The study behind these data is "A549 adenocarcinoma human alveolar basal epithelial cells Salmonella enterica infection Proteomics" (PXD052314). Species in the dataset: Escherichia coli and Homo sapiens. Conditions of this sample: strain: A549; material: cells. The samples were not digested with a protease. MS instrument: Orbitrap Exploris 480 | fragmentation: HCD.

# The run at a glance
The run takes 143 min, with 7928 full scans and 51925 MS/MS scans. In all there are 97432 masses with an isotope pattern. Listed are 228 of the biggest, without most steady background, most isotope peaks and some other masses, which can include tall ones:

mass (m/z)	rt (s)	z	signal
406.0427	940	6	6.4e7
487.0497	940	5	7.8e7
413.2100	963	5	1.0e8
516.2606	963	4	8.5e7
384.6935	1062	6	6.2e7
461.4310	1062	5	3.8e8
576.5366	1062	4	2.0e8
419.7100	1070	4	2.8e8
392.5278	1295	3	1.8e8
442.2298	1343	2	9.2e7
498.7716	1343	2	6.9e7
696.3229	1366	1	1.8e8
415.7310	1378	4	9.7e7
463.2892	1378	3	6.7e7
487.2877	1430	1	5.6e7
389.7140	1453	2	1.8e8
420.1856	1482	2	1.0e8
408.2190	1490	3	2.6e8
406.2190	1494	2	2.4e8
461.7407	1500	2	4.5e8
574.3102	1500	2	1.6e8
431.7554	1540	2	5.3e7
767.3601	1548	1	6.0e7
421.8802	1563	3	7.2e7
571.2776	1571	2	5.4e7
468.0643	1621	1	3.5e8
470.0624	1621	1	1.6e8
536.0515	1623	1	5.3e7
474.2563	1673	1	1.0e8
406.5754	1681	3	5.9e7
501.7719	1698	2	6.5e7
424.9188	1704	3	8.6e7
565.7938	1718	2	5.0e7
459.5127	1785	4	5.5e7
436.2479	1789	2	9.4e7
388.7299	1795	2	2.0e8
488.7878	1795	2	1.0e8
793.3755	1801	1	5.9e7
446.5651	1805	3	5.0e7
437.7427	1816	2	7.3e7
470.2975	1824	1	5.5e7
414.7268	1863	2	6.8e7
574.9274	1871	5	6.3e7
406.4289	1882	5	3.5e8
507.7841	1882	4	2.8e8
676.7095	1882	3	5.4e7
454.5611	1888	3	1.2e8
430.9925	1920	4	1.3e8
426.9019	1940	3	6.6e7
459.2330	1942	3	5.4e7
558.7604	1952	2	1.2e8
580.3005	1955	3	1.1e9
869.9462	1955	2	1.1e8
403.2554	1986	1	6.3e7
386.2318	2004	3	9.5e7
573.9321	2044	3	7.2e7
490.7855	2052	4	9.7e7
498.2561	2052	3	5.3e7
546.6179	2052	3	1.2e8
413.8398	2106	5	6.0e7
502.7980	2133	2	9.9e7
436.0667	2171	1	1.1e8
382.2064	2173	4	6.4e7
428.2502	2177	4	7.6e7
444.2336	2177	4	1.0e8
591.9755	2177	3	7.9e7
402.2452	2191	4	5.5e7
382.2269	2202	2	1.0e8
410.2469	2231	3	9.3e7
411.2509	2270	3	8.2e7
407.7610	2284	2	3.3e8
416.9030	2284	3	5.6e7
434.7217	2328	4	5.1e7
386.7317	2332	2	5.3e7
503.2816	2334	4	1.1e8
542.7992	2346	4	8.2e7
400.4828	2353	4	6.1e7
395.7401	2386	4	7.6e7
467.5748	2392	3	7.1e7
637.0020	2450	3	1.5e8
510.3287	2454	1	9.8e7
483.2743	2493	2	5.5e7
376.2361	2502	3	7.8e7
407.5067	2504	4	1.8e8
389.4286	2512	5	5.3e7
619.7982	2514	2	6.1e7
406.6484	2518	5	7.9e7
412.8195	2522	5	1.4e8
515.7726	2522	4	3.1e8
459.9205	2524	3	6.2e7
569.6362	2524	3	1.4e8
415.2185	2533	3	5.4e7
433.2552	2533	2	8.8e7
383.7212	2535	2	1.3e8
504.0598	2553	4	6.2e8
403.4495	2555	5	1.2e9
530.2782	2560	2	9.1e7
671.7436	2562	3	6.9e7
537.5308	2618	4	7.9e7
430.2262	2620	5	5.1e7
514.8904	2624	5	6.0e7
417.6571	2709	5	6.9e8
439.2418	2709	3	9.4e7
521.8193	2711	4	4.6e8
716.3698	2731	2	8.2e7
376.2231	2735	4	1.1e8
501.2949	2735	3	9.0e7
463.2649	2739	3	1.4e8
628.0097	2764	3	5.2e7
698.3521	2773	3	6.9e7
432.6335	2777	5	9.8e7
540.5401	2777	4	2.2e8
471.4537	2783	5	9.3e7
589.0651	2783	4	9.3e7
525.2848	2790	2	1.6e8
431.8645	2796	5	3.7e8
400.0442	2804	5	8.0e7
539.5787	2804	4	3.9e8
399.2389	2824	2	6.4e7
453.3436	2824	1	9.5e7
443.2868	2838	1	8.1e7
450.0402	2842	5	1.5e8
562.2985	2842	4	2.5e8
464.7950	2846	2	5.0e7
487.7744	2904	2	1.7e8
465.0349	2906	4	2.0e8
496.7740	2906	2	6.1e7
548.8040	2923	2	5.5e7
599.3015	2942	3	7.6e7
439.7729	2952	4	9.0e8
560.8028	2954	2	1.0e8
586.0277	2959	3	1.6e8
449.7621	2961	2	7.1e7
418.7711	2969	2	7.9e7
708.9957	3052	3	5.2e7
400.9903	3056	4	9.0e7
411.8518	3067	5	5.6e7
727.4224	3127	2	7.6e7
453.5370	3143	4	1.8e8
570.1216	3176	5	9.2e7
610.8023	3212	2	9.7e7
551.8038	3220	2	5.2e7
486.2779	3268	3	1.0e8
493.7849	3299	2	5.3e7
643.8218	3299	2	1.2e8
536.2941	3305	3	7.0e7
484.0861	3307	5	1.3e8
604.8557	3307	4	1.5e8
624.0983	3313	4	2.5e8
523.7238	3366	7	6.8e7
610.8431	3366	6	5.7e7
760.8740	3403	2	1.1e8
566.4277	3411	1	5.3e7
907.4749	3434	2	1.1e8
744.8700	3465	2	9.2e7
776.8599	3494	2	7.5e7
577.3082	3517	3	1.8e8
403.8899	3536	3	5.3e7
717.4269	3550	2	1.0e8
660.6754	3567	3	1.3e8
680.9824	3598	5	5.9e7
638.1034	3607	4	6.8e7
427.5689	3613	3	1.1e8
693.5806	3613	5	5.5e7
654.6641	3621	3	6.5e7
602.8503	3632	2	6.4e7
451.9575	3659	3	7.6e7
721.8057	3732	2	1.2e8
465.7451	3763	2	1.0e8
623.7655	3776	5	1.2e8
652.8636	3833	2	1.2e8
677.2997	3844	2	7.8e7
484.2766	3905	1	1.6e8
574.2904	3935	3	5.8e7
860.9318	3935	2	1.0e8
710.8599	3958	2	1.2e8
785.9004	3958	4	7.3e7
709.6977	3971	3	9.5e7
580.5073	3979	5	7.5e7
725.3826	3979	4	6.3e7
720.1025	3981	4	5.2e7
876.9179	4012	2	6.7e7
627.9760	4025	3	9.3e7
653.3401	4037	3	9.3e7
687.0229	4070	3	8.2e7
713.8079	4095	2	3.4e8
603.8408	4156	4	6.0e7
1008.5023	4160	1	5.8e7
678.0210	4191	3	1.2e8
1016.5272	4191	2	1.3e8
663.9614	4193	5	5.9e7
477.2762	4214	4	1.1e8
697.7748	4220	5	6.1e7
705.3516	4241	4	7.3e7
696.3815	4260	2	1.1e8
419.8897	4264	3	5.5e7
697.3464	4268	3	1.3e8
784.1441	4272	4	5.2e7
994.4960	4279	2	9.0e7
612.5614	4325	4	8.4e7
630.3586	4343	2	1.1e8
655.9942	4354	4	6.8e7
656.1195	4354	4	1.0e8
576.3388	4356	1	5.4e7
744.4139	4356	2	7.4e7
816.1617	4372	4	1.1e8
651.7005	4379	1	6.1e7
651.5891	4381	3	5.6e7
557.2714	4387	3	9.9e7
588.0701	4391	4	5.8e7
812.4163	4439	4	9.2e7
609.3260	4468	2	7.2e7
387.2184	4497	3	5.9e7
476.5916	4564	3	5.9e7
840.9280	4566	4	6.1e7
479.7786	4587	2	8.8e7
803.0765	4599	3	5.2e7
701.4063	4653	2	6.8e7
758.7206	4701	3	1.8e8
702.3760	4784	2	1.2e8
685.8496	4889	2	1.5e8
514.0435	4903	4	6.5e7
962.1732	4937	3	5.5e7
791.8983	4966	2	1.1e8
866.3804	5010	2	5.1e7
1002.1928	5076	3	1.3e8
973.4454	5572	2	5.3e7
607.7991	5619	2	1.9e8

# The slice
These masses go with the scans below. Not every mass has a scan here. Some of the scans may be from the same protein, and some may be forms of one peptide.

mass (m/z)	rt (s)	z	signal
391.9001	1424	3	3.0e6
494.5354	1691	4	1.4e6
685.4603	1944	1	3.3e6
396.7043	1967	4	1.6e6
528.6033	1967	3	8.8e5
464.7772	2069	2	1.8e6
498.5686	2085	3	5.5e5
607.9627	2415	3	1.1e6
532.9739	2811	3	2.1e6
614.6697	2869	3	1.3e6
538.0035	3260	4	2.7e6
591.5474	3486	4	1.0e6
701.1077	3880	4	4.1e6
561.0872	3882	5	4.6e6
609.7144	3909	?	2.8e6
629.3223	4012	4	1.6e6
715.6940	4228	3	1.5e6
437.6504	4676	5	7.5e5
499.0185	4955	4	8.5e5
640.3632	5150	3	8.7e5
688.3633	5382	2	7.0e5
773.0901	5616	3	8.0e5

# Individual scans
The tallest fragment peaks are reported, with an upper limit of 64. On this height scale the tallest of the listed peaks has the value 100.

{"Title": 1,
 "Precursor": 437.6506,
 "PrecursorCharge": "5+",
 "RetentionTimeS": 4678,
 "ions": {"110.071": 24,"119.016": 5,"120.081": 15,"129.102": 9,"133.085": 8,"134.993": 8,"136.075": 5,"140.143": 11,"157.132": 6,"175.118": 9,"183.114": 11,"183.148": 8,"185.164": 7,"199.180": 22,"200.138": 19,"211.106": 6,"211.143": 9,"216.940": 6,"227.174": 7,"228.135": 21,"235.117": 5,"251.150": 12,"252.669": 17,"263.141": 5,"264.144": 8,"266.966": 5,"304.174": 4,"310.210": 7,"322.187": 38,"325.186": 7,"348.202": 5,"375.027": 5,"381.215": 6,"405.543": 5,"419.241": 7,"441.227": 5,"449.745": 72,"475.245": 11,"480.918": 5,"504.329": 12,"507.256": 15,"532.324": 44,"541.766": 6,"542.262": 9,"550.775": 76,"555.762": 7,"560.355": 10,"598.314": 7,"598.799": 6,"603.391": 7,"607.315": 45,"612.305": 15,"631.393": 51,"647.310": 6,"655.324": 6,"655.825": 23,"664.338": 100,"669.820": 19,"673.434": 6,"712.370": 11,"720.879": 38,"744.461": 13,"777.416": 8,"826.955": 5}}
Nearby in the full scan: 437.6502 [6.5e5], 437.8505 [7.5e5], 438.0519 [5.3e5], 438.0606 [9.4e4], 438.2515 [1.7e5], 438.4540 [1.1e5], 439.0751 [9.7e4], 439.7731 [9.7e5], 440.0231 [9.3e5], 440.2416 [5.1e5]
Peak identities: 110.07 immonium H | 157.13 a2 | 175.12 y1 | 183.15 int. PL-CO | 199.18 int. IL-CO | 200.14 int. LN-CO | 211.14 int. PL | 227.17 int. IL | 228.14 int. LN | 235.12 int. HP | 251.15 int. LH | 304.17 b3-H2O | 310.21 int. PLV | 322.19 b3 | 348.20 int. LHP | 381.22 y5²⁺ | 419.24 b4 | 441.23 y6-NH3²⁺ | 449.75 y6²⁺ | 480.92 y11³⁺ | 504.33 a5 | 507.26 y7²⁺ | 532.32 b5 | 541.77 y8-H2O²⁺ | 542.26 y8-NH3²⁺ | 550.78 y8²⁺ | 598.31 y9-H2O²⁺ | 598.80 y9-NH3²⁺ | 607.32 y9²⁺ | 631.39 b6 | 655.83 y10-NH3²⁺ | 664.34 y10²⁺ | 712.37 y11-NH3²⁺ | 720.88 y11²⁺ | 777.42 y12²⁺ | 826.96 y13²⁺
Peptide call: ALHPLVILNISDHWIRMR (prob. 99%)

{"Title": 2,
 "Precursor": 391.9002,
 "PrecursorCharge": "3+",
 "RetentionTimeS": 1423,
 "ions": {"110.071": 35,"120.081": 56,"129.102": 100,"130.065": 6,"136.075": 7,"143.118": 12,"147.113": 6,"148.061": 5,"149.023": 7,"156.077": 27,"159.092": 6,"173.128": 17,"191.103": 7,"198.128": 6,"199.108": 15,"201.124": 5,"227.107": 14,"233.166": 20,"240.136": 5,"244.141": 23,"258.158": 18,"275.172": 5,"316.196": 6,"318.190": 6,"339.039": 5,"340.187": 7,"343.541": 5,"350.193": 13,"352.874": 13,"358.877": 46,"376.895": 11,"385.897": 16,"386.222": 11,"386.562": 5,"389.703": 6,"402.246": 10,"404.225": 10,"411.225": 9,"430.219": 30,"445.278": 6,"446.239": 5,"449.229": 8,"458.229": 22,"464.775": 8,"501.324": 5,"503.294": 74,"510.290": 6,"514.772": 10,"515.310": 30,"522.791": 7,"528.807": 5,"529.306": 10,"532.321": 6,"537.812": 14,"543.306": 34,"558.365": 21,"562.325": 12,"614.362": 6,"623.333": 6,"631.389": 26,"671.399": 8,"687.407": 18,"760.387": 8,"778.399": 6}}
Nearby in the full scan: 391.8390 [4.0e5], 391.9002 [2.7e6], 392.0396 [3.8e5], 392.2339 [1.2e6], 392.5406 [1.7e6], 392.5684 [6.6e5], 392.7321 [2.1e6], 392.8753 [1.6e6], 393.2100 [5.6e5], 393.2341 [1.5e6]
Peak identities: 159.09 immonium W | 244.14 b2 | 316.20 y5²⁺ | 385.90 prec-H2O³⁺ | 386.22 prec-NH3³⁺ | 402.25 y3 | 430.22 b3 | 464.78 b7²⁺ | 503.29 y4 | 515.31 a4 | 528.81 b8²⁺ | 543.31 b4 | 614.36 y5-NH3 | 631.39 y5 | 671.40 b5
Peptide call: SRWLKTRQV (prob. 99%)

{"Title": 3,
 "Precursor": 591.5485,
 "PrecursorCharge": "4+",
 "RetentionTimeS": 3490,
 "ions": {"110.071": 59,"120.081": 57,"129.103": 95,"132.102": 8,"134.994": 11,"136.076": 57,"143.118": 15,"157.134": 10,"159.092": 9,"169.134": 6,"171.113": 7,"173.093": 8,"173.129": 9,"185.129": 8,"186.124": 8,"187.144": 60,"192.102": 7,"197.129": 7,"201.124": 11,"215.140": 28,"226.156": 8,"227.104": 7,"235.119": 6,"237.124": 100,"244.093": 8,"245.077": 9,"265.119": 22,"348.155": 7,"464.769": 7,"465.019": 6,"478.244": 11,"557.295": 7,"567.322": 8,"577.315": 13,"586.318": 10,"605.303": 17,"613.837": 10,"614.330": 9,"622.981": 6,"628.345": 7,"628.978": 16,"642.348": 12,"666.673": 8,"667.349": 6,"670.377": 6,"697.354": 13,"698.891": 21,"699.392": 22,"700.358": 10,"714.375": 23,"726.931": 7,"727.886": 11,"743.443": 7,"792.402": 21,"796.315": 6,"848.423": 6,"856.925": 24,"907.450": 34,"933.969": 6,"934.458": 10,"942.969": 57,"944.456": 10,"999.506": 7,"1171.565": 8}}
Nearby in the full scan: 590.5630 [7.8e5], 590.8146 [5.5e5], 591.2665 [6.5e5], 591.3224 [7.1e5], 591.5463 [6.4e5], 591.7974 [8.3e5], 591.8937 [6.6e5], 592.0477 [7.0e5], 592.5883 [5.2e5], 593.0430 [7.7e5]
Peak identities: 110.07 immonium H | 136.08 immonium Y | 143.12 int. IG-CO | 157.13 int. LA-CO | 171.11 int. IG | 173.09 int. AT | 185.13 int. LA | 187.14 int. TL-CO | 197.13 int. TL-H2O | 215.14 int. TL | 237.12 a2 | 265.12 b2 | 348.16 b3-H2O | 478.24 y4 | 577.32 y5 | 605.30 y16³⁺ | 628.98 y17³⁺ | 666.67 y18³⁺ | 697.35 y6-NH3 | 700.36 y19³⁺ | 714.38 y6 | 727.89 y13²⁺ | 792.40 y14²⁺ | 856.93 y15²⁺ | 907.45 y16²⁺ | 933.97 y17-H2O²⁺ | 934.46 b17-H2O²⁺ | 942.97 y17²⁺ | 999.51 y18²⁺
Peptide call: TYTLATEEAERIGVDHVARMT (prob. 99%)

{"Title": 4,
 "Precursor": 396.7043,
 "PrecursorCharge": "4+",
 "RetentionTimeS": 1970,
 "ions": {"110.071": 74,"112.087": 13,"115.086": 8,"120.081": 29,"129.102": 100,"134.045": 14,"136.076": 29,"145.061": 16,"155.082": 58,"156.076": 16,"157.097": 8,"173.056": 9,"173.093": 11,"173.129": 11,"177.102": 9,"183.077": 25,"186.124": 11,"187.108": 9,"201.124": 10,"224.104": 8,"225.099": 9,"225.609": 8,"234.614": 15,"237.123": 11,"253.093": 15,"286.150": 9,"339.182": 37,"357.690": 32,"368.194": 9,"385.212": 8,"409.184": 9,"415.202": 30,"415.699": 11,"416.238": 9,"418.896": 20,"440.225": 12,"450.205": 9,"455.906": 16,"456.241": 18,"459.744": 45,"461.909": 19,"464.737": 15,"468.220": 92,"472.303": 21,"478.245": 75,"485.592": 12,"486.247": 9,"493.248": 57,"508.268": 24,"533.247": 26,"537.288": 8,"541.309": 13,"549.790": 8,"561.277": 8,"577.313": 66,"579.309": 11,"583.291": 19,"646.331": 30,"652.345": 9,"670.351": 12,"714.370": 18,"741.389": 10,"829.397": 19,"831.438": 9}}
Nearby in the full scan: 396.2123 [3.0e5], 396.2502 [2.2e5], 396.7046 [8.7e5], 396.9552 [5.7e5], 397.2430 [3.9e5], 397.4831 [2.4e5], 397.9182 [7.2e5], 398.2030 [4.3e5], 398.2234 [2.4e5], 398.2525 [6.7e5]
Against scan 3, the neutral mass is about 779.38 Da lighter. Shared peaks include that scan's y4, y5 and y6.
Peak identities: 110.07 immonium H | 112.09 immonium R-NH3 | 129.10 int. GV-CO | 157.10 int. GV | 173.09 a2 | 183.08 b2-H2O | 225.10 int. DH-CO | 234.61 b4-H2O²⁺ | 253.09 int. DH | 286.15 int. ER | 357.69 y6²⁺ | 409.18 int. GVDH | 415.20 y7²⁺ | 418.90 y11³⁺ | 461.91 y12³⁺ | 464.74 y8²⁺ | 468.22 b4-H2O | 478.25 y4 | 485.59 y13³⁺ | 493.25 y9²⁺ | 549.79 y10²⁺ | 577.31 y5 | 714.37 y6 | 829.40 y7
Peptide call: EAERIGVDHVARMT (prob. 99%)

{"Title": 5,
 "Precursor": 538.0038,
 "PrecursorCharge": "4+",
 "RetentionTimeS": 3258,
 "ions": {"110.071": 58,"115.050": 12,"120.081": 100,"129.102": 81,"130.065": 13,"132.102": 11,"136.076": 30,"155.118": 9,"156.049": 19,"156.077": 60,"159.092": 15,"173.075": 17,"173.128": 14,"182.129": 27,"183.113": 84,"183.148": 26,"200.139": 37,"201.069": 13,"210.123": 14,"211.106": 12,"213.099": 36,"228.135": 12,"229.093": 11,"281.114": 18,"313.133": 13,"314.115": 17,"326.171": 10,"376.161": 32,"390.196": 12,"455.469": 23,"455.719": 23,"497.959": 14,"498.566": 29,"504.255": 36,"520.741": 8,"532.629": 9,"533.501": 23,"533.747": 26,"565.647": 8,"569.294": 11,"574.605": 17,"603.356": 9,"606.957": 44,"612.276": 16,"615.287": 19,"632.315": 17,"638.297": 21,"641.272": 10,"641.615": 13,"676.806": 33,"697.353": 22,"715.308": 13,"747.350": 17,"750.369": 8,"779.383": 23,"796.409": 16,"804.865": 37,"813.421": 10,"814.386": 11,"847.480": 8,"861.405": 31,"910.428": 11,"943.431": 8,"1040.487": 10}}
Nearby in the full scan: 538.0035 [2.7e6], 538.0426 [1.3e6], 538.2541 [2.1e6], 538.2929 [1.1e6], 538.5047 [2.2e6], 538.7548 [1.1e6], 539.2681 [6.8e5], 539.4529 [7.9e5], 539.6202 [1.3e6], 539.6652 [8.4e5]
Peak identities: 110.07 immonium H | 120.08 immonium F | 136.08 immonium Y | 156.08 y1 | 159.09 immonium W | 173.08 int. CP-CO | 200.14 a2 | 201.07 int. CP | 210.12 b2-H2O | 211.11 b2-NH3 | 213.10 y2 | 228.14 b2 | 313.13 b3-H2O | 314.12 b3-NH3 | 326.17 int. PLD | 376.16 y3 | 390.20 y6²⁺ | 455.47 y14⁴⁺ | 455.72 y14⁴⁺ 13C | 498.57 y11³⁺ | 504.26 y4 | 533.50 prec-H2O⁴⁺ | 533.75 prec-NH3⁴⁺ | 574.61 y13³⁺ | 606.96 y14³⁺ | 612.28 y9²⁺ | 615.29 y5-NH3 | 632.32 y5 | 638.30 b6-H2O | 676.81 b11-H2O²⁺ | 747.35 y11²⁺ | 779.38 y6 | 804.87 y12²⁺ | 861.41 y13²⁺
Peptide call: QVCPLDNREWEFQKYGH (prob. 99%)

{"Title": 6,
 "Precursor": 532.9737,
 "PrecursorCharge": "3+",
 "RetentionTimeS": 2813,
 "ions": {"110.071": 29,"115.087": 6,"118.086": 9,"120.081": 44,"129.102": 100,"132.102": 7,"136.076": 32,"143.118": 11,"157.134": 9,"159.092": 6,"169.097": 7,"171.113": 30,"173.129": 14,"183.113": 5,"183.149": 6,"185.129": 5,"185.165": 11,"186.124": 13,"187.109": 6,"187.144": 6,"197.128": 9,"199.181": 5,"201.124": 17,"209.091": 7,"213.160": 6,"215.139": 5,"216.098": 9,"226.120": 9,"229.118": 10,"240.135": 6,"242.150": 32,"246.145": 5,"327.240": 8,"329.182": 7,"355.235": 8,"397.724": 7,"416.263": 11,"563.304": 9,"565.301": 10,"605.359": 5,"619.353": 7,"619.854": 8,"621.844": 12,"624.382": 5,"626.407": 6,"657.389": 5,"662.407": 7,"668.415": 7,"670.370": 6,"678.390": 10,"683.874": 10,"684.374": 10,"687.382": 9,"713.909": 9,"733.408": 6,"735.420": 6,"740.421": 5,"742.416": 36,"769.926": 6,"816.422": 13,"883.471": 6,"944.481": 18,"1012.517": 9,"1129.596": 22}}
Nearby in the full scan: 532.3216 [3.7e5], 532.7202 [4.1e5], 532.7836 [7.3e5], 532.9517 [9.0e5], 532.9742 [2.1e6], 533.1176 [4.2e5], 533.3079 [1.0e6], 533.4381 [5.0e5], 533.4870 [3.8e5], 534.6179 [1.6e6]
Peak identities: 118.09 y1 | 143.12 a2 | 171.11 b2 | 229.12 y2-H2O | 242.15 b3 | 327.24 a4 | 355.24 b4 | 565.30 y10²⁺ | 619.35 b12²⁺ | 619.85 b12²⁺ 13C | 621.84 y11²⁺ | 678.39 y12²⁺ | 687.38 y6 | 713.91 y13²⁺ | 733.41 y14-H2O²⁺ | 740.42 b14²⁺ | 742.42 y14²⁺ | 816.42 y7 | 944.48 y8 | 1129.60 y10
Peptide call: IGALIGKQEGRNIEV (prob. 99%)

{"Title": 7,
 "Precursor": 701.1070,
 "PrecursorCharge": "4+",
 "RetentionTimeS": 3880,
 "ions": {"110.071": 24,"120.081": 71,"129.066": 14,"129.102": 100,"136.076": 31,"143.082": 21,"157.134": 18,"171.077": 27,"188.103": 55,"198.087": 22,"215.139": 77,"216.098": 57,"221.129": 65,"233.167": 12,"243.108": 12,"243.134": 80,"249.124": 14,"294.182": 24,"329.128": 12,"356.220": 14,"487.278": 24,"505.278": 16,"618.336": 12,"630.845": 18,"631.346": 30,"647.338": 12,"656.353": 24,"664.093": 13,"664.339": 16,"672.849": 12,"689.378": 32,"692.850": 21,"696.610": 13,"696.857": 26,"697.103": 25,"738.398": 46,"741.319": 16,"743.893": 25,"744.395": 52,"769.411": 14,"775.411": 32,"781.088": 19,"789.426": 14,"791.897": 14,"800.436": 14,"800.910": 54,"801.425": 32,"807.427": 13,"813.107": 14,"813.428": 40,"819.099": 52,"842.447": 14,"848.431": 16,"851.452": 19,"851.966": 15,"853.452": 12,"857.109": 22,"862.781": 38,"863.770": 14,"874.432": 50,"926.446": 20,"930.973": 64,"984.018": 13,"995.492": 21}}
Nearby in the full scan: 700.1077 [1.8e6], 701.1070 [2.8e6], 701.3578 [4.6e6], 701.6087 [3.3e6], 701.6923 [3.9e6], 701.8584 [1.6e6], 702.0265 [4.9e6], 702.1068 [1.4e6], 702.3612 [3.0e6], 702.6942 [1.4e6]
Peak identities: 120.08 immonium F | 136.08 immonium Y | 188.10 a2 | 198.09 b2-H2O | 216.10 b2 | 329.13 b3-H2O | 487.28 y8²⁺ | 618.34 y15³⁺ | 647.34 y21⁴⁺ | 656.35 y16³⁺ | 696.61 prec-H2O⁴⁺ | 696.86 prec-NH3⁴⁺ | 697.10 prec-NH3⁴⁺ 13C | 738.40 y18³⁺ | 781.09 y19³⁺ | 789.43 y13²⁺ | 819.10 y20³⁺ | 848.43 b14-H2O²⁺ | 862.78 y21³⁺ | 984.02 y16²⁺
Peptide call: NTMNQFVNKFNVLYDRQGIGRRM (prob. 90%)

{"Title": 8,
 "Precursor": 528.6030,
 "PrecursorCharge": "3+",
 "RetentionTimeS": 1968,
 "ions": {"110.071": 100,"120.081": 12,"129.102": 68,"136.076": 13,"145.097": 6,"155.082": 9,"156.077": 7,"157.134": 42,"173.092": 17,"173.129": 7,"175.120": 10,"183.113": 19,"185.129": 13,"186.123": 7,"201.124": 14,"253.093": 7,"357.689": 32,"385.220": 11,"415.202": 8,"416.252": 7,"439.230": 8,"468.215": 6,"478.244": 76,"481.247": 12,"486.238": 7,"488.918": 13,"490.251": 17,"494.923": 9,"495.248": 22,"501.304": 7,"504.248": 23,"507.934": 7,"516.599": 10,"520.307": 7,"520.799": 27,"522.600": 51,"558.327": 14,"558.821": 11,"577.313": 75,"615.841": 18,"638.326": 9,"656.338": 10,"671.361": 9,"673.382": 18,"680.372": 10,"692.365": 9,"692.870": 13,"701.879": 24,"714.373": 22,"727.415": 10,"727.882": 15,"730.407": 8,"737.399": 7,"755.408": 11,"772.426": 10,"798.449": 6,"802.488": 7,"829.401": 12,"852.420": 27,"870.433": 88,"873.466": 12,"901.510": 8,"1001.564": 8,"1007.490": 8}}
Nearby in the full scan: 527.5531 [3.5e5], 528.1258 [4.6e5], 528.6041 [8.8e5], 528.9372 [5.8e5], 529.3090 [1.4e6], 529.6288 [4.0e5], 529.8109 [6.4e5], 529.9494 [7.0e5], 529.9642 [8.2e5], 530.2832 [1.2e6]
The same neutral mass as scan 4, at another charge and at about the same time. Recurring here: that scan's y4, y5, y6, y6²⁺, y7 and y7²⁺.
Peak identities: 110.07 immonium H | 173.09 a2 | 253.09 int. DH | 357.69 y6²⁺ | 415.20 y7²⁺ | 478.24 y4 | 495.25 b9-H2O²⁺ | 504.25 b9²⁺ | 522.60 prec-H2O³⁺ | 577.31 y5 | 638.33 b6-H2O | 656.34 b6 | 692.37 y12²⁺ | 692.87 y12²⁺ 13C | 714.37 y6 | 727.42 a7 | 727.88 y13²⁺ | 737.40 b7-H2O | 755.41 b7 | 829.40 y7 | 852.42 b8-H2O | 870.43 b8 | 1007.49 b9
Peptide call: EAERIGVDHVARMT (prob. 99%)

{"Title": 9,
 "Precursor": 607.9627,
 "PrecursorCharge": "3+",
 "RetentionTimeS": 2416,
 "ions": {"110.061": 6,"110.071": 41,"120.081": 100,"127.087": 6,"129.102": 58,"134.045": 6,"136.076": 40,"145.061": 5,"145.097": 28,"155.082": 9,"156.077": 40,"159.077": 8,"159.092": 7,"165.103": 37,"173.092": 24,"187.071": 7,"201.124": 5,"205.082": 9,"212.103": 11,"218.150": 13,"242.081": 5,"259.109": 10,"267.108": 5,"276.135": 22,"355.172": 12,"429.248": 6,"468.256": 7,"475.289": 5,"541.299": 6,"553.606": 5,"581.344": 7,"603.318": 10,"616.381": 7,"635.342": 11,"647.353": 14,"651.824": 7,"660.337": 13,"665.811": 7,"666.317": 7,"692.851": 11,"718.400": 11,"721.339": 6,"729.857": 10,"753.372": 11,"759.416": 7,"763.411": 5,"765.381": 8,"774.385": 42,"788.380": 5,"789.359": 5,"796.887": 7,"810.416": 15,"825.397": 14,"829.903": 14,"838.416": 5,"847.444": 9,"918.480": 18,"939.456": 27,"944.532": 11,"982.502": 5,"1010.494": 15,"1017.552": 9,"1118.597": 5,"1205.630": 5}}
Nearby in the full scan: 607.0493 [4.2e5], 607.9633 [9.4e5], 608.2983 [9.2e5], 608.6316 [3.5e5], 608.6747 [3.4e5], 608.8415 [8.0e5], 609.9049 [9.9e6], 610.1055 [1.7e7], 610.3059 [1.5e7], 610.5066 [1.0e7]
Peak identities: 110.07 immonium H | 145.10 a2 | 155.08 b2-H2O | 156.08 y1 | 173.09 b2 | 212.10 b3-H2O | 267.11 y2-NH3 | 355.17 y3 | 468.26 y4 | 581.34 y5 | 603.32 y11²⁺ | 651.82 y12-NH3²⁺ | 660.34 y12²⁺ | 718.40 y6 | 753.37 y14²⁺ | 788.38 y15-NH3²⁺ | 796.89 y15²⁺ | 825.40 y16²⁺ | 847.44 y7 | 918.48 y8 | 1017.55 y9 | 1118.60 y10 | 1205.63 y11
Peptide call: ATGSGENSTVAEHLIAQH (prob. 99%)

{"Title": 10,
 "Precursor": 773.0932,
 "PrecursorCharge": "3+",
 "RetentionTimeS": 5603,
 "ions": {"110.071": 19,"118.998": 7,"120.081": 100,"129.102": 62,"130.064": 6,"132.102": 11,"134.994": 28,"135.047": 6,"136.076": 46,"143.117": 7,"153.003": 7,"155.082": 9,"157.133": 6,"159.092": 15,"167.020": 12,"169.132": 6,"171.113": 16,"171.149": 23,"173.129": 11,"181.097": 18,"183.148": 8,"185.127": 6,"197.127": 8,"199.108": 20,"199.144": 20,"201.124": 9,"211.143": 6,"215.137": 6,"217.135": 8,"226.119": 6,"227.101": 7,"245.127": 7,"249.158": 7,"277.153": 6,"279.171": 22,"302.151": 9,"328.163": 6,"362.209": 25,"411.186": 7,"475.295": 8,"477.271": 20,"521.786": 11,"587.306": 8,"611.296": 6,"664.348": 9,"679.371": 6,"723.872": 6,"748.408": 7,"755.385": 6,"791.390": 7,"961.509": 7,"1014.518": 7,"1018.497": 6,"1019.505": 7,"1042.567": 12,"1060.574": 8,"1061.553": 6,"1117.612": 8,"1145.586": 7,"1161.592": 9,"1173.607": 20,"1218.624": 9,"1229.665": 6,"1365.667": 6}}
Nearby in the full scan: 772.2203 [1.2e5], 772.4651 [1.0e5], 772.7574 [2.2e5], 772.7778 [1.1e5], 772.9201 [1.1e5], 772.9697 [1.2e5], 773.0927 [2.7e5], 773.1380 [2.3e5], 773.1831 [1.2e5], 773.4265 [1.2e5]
Peak identities: no ion series assigned
Peptide call: unknown

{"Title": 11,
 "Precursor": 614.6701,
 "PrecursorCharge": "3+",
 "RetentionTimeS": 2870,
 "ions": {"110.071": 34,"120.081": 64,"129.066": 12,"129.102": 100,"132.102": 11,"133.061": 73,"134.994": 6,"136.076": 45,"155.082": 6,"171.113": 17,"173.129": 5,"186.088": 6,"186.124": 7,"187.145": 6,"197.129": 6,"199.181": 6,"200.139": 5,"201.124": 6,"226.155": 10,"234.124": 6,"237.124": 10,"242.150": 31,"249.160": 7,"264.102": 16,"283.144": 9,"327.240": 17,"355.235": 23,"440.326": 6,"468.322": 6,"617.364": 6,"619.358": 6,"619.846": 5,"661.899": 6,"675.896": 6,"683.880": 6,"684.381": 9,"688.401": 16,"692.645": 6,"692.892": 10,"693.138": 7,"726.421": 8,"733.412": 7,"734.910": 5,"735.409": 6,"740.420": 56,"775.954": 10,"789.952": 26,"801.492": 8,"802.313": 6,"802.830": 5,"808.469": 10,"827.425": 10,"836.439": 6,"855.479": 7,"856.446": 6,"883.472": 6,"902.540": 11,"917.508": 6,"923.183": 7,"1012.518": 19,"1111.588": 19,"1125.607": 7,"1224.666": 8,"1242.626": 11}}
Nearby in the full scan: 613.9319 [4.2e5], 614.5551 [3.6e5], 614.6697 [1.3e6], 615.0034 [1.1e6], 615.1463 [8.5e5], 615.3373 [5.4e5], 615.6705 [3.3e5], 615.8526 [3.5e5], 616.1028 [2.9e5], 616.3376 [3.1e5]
Compared with scan 6, this peptide measures about 245.09 Da heavier. Recurring here: scan 6's b2, b3, b4, b12²⁺ and b14²⁺.
Peak identities: 133.06 y1 | 171.11 b2 | 242.15 b3 | 264.10 y2 | 327.24 a4 | 355.24 b4 | 440.33 a5 | 468.32 b5 | 619.36 b12²⁺ | 675.90 b13²⁺ | 740.42 b14²⁺ | 789.95 b15²⁺ | 855.48 b16²⁺ | 856.45 y16-NH3²⁺
Peptide call: IGALIGKQEGRNIEVMN (prob. 98%)

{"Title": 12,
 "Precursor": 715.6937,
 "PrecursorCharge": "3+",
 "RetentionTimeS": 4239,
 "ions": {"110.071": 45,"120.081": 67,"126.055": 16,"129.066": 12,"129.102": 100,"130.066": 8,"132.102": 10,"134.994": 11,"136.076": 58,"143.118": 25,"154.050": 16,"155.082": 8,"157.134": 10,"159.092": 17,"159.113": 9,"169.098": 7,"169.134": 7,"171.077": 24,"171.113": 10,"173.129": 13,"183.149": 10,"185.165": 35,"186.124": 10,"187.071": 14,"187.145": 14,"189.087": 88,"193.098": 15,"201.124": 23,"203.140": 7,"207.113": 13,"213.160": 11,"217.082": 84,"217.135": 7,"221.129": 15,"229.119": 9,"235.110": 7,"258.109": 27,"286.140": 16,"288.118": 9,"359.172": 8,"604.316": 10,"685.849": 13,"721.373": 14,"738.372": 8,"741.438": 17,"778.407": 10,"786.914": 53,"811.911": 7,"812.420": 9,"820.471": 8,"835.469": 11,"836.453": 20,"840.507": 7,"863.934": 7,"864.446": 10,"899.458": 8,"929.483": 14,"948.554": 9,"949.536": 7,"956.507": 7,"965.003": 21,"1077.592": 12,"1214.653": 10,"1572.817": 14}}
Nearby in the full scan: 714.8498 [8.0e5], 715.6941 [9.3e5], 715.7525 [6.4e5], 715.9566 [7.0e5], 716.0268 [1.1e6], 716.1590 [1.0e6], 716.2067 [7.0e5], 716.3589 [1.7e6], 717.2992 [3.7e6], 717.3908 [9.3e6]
Peak identities: 110.07 immonium H | 120.08 immonium F | 129.07 int. AG | 132.10 y1 | 136.08 immonium Y | 187.07 int. GE | 189.09 a2 | 201.12 int. EV-CO | 203.14 y2 | 207.11 int. AY-CO | 217.08 b2 | 229.12 int. EV | 235.11 int. AY | 258.11 int. EAG | 286.14 int. GEV | 288.12 b3 | 359.17 int. PFN | 778.41 y13-NH3²⁺ | 786.91 y13²⁺ | 835.47 y7 | 836.45 y14²⁺ | 929.48 y16²⁺ | 948.55 y8 | 965.00 y17²⁺ | 1077.59 y9 | 1214.65 y10 | 1572.82 y13
Peptide call: SEAGEVPFNHEILREAYAL (prob. 99%)

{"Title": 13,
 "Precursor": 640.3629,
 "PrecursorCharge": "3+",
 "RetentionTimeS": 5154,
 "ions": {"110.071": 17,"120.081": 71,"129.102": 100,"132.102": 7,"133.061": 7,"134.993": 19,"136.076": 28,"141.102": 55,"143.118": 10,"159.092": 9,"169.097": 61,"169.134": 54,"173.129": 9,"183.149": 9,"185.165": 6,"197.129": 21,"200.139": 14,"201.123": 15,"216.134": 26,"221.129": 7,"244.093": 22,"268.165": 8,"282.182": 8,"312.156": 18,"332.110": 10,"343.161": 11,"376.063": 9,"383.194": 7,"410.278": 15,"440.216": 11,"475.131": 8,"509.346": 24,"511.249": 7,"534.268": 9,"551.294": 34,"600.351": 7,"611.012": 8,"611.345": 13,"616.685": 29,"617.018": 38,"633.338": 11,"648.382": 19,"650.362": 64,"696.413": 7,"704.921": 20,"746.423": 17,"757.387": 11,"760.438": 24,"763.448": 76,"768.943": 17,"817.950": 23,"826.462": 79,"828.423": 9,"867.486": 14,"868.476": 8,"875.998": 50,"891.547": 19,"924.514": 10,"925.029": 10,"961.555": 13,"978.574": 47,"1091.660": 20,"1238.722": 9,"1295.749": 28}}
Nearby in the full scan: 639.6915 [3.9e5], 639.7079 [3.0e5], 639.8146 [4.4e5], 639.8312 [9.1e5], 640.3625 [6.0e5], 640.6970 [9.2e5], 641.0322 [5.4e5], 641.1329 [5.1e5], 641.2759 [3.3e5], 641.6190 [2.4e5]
Peak identities: 120.08 immonium F | 133.06 y1 | 136.08 immonium Y | 141.10 a2 | 169.10 b2 | 169.13 int. PV-CO | 173.13 int. LS-CO | 197.13 int. PV | 201.12 int. LS | 216.13 int. SK | 244.09 int. DQ | 268.17 b3 | 312.16 int. PVD | 343.16 int. VDQ | 383.19 b4 | 440.22 int. PVDQ | 511.25 b5 | 534.27 y4-NH3 | 551.29 y4 | 616.69 y16³⁺ | 617.02 y16³⁺ 13C | 633.34 y5-NH3 | 648.38 y11²⁺ | 650.36 y5 | 696.41 y12-NH3²⁺ | 704.92 y12²⁺ | 746.42 y6-NH3 | 760.44 y13-NH3²⁺ | 763.45 y6 | 768.94 y13²⁺ | 817.95 y14-NH3²⁺ | 826.46 y14²⁺ | 828.42 b8 | 867.49 y15-NH3²⁺ | 876.00 y15²⁺ | 891.55 y7 | 961.56 y8-NH3 | 978.57 y8 | 1091.66 y9 | 1238.72 y10 | 1295.75 y11
Peptide call: APVDQLGFLSKLVYRVN (prob. 99%)

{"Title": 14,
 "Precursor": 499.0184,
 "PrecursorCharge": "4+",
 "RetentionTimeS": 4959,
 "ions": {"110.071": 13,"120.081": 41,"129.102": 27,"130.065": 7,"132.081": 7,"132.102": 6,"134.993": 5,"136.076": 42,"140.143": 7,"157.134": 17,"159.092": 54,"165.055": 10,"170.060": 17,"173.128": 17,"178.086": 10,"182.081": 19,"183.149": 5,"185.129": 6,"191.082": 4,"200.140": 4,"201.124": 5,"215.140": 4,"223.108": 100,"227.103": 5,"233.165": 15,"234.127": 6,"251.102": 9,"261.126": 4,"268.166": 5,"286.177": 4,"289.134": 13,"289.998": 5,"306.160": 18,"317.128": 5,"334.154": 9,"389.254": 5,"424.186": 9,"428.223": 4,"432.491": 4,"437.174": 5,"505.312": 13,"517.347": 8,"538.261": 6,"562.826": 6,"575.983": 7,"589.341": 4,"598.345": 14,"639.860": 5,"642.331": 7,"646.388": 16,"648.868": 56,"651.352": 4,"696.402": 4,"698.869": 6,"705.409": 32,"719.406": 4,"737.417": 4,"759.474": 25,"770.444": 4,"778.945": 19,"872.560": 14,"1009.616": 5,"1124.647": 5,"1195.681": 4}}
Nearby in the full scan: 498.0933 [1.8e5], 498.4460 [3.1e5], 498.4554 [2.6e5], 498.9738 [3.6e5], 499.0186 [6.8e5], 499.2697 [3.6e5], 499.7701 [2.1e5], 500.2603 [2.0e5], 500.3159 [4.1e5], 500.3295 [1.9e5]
Peak identities: 110.07 immonium H | 120.08 immonium F | 136.08 immonium Y | 159.09 immonium W | 215.14 int. IT | 223.11 a2 | 251.10 b2 | 268.17 int. ITA-H2O | 286.18 int. ITA | 306.16 int. WF-CO | 334.15 int. WF | 389.25 y3 | 505.31 y8²⁺ | 517.35 y4 | 562.83 y9²⁺ | 589.34 y10-H2O²⁺ | 598.35 y10²⁺ | 639.86 y11-H2O²⁺ | 646.39 y5 | 648.87 y11²⁺ | 696.40 y12-H2O²⁺ | 705.41 y12²⁺ | 759.47 y6 | 778.95 y13²⁺ | 872.56 y7 | 1009.62 y8 | 1124.65 y9 | 1195.68 y10
Peptide call: SYWFITADHLIEKLRT (prob. 99%)

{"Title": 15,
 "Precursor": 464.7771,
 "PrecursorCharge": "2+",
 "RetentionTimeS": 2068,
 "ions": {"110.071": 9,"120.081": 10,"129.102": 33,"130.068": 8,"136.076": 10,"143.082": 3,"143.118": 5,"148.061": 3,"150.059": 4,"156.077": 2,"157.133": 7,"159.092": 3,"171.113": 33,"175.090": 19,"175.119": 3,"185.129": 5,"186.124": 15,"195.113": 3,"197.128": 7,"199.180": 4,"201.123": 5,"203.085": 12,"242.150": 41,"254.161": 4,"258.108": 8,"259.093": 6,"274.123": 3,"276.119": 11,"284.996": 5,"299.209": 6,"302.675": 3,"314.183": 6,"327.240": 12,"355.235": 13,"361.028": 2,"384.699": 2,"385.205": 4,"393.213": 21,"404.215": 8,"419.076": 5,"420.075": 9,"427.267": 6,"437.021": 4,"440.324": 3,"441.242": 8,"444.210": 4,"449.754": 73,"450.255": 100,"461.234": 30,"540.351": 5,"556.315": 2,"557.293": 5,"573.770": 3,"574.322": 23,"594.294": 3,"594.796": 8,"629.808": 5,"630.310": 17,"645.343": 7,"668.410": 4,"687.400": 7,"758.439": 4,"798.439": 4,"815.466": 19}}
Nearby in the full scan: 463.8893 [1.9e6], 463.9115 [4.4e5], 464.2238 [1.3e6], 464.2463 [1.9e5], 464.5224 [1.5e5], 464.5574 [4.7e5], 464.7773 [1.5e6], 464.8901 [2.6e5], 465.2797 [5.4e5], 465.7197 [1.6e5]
Against scan 6, this peptide measures about 668.36 Da lighter. Recurring here: scan 6's b2, b3 and b4. Shifted by that mass: that scan's y7 to 148.06 (y1 here), y8 to 276.12 (y2 here), y10 to 461.23 (y4 here).
Peak identities: 143.12 a2 | 148.06 y1 | 171.11 b2 | 242.15 b3 | 258.11 y2-H2O | 259.09 y2-NH3 | 276.12 y2 | 299.21 int. IGK | 314.18 int. GKQ | 327.24 a4 | 355.24 b4 | 404.22 y3 | 427.27 int. IGKQ | 444.21 y4-NH3 | 461.23 y4 | 556.32 y5-H2O | 557.29 y5-NH3 | 574.32 y5 | 687.40 y6 | 758.44 y7 | 798.44 y8-NH3 | 815.47 y8
Peptide call: IGALIGKQE (prob. 99%)

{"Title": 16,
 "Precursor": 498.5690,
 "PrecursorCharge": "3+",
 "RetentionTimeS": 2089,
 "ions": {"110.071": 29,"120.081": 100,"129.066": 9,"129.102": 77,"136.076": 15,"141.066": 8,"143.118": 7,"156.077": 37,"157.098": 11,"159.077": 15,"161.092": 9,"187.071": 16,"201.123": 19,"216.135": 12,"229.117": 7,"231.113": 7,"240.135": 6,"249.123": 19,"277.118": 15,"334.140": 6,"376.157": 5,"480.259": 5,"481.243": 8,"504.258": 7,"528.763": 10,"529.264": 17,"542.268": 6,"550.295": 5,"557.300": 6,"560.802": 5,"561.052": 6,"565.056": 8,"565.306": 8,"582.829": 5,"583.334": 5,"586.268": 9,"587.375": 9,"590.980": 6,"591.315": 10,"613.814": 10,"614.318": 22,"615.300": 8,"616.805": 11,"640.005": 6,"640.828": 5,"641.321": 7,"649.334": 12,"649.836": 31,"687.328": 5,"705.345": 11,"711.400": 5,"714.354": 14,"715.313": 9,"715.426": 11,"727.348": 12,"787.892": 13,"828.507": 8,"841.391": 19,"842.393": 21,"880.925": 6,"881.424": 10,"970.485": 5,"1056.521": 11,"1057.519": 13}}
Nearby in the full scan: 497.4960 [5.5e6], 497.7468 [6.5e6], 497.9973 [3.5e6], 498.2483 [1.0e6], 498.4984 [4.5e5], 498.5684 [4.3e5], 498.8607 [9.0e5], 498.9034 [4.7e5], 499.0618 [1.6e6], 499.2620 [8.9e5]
Relative to scan 5, this peptide measures about 655.30 Da lighter. Recurring here: that scan's y1, y3 and y4.
Peak identities: 110.07 immonium H | 120.08 immonium F | 136.08 immonium Y | 156.08 y1 | 376.16 y3 | 504.26 y4 | 586.27 b4 | 615.30 y5-NH3 | 715.31 b5
Peptide call: NREWEFQKYGH (prob. 80%) or another sequence or form (prob. 20%)
Probable second peptide in the scan: AGVGEFEAGISKNGQTREH (4+, m/z 497.50): 129.07 b2 | 542.27 y4 | 727.35 y6 | 841.39 y7 | 1056.52 y9

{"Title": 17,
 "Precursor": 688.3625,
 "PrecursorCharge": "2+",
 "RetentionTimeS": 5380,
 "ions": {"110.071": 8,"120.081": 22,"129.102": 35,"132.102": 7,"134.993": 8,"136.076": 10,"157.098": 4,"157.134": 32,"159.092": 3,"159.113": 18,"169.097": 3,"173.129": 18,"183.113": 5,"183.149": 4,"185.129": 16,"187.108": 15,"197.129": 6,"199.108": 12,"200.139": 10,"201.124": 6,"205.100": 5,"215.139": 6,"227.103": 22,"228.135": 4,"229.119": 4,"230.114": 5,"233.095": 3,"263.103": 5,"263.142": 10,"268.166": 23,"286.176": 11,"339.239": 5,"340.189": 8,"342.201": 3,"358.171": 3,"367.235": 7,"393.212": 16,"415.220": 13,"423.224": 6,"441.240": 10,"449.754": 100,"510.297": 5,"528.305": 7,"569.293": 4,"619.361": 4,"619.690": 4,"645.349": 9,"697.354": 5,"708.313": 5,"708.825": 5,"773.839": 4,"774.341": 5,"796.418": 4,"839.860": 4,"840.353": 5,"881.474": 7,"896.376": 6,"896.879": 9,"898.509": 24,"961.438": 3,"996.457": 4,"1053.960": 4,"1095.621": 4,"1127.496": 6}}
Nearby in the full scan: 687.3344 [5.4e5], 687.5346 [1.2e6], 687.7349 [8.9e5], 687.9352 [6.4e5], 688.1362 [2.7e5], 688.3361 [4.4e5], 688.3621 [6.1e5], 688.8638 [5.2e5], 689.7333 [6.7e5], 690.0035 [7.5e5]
Peak identities: 132.10 y1 | 159.11 a2 | 169.10 b2-H2O | 187.11 b2 | 263.14 y2 | 415.22 b4 | 510.30 b5-H2O | 528.31 b5
Peptide call: SVIDIINGEATML (prob. 90%)

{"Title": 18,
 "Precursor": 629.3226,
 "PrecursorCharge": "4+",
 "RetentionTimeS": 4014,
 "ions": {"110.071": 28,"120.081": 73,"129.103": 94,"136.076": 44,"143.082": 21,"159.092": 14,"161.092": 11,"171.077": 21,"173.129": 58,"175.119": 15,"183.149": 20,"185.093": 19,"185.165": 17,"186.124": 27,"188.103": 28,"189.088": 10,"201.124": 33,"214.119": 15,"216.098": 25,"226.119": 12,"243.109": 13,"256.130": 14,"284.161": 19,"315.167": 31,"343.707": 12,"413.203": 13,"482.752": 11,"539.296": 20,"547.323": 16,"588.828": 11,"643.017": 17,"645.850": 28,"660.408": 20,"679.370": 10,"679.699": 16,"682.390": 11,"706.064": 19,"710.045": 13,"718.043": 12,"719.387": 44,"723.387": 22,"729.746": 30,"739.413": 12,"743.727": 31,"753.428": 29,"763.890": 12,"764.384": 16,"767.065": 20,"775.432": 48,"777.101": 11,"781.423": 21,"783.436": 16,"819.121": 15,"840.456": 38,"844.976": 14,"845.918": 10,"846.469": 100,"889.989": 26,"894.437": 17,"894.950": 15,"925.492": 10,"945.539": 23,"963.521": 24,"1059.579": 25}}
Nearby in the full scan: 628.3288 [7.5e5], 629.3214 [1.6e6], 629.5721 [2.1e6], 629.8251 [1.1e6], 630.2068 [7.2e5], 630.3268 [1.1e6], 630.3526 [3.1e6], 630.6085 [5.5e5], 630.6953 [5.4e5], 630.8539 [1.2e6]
Compared with scan 7, this peptide measures about 287.14 Da lighter. The peaks in common include scan 7's b2. Moved by the same mass, divided by the ion's charge: that scan's y8²⁺ to 343.71 (y6²⁺ here), y13²⁺ to 645.85 (y11²⁺ here), y16²⁺ to 840.46 (y14²⁺ here), y20³⁺ to 723.39 (y18³⁺ here), y21³⁺ to 767.07 (y19³⁺ here).
Peak identities: 120.08 immonium F | 136.08 immonium Y | 175.12 y1 | 188.10 a2 | 216.10 b2 | 343.71 y6²⁺ | 482.75 y8²⁺ | 539.30 y9²⁺ | 588.83 y10²⁺ | 645.85 y11²⁺ | 719.39 y12²⁺ | 723.39 y18³⁺ | 767.07 y19³⁺ | 783.44 y13²⁺ | 840.46 y14²⁺ | 889.99 y15²⁺ | 963.52 y16²⁺ | 1059.58 y9-H2O
Peptide call: NTMNQFVNKFNVLYDRQGIGR (prob. 99%)

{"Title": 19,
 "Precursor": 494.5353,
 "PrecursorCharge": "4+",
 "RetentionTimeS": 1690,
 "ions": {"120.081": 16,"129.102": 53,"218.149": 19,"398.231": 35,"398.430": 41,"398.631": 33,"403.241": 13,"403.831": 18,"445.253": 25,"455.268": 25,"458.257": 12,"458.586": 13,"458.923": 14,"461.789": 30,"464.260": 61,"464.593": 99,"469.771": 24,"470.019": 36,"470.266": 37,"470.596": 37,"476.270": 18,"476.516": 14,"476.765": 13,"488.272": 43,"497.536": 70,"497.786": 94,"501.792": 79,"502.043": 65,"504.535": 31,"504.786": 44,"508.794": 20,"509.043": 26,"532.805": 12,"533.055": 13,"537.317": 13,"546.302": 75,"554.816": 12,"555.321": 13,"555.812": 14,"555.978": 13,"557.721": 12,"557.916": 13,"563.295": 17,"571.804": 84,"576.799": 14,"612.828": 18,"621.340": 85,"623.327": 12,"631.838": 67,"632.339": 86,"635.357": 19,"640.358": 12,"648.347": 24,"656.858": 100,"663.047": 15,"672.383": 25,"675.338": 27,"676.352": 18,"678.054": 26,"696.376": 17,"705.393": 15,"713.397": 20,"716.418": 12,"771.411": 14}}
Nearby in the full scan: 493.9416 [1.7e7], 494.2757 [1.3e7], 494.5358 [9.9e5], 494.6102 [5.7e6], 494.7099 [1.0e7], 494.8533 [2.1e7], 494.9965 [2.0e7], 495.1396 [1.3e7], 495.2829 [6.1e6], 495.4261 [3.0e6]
Peak identities: no ion series assigned
Peptide call: unidentified

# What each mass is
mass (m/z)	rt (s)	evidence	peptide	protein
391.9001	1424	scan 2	SRWLKTRQV	RBX1
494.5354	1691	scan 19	unassigned	-
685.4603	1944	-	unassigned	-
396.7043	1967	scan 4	EAERIGVDHVARMT	COPS6
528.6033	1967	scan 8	EAERIGVDHVARMT	COPS6
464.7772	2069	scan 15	IGALIGKQE	COPS6
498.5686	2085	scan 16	NREWEFQKYGH (uncertain)	RBX1, if the peptide is right
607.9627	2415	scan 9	ATGSGENSTVAEHLIAQH	COPS6
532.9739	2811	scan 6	IGALIGKQEGRNIEV	COPS6
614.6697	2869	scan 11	IGALIGKQEGRNIEVMN	COPS6
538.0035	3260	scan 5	QVCPLDNREWEFQKYGH	RBX1
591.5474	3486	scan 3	TYTLATEEAERIGVDHVARMT	COPS6
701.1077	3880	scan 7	NTMNQFVNKFNVLYDRQGIGRRM	COPS6
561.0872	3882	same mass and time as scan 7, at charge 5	NTMNQFVNKFNVLYDRQGIGRRM	COPS6
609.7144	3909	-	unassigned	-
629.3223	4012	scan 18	NTMNQFVNKFNVLYDRQGIGR	COPS6
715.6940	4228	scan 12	SEAGEVPFNHEILREAYAL	COPS6
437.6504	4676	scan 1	ALHPLVILNISDHWIRMR	COPS6
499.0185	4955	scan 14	SYWFITADHLIEKLRT	HINT3
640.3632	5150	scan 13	APVDQLGFLSKLVYRVN	HINT3
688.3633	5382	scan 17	SVIDIINGEATML	COPS6
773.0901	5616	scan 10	unassigned	-

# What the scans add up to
- Scans 1, 3, 4, 6, 7, 8, 9, 11, 12, 15, 17 and 18: 11 peptides of COP9 signalosome complex subunit 6 (COPS6, Q7L5N1). These scans cover residues 42-59, 69-85, 170-182, 187-225, 245-263 and 300-322 of its 327 residues.
- Scans 2 and 5: 2 peptides of E3 ubiquitin-protein ligase RBX1 (RBX1, P62877). These scans cover residues 85-108 of its 108 residues. Scan 16 may belong here too.
- Scans 13 and 14: 2 peptides of Adenosine 5'-monophosphoramidase HINT3 (HINT3, Q9NQE9). These scans cover residues 150-182 of its 182 residues.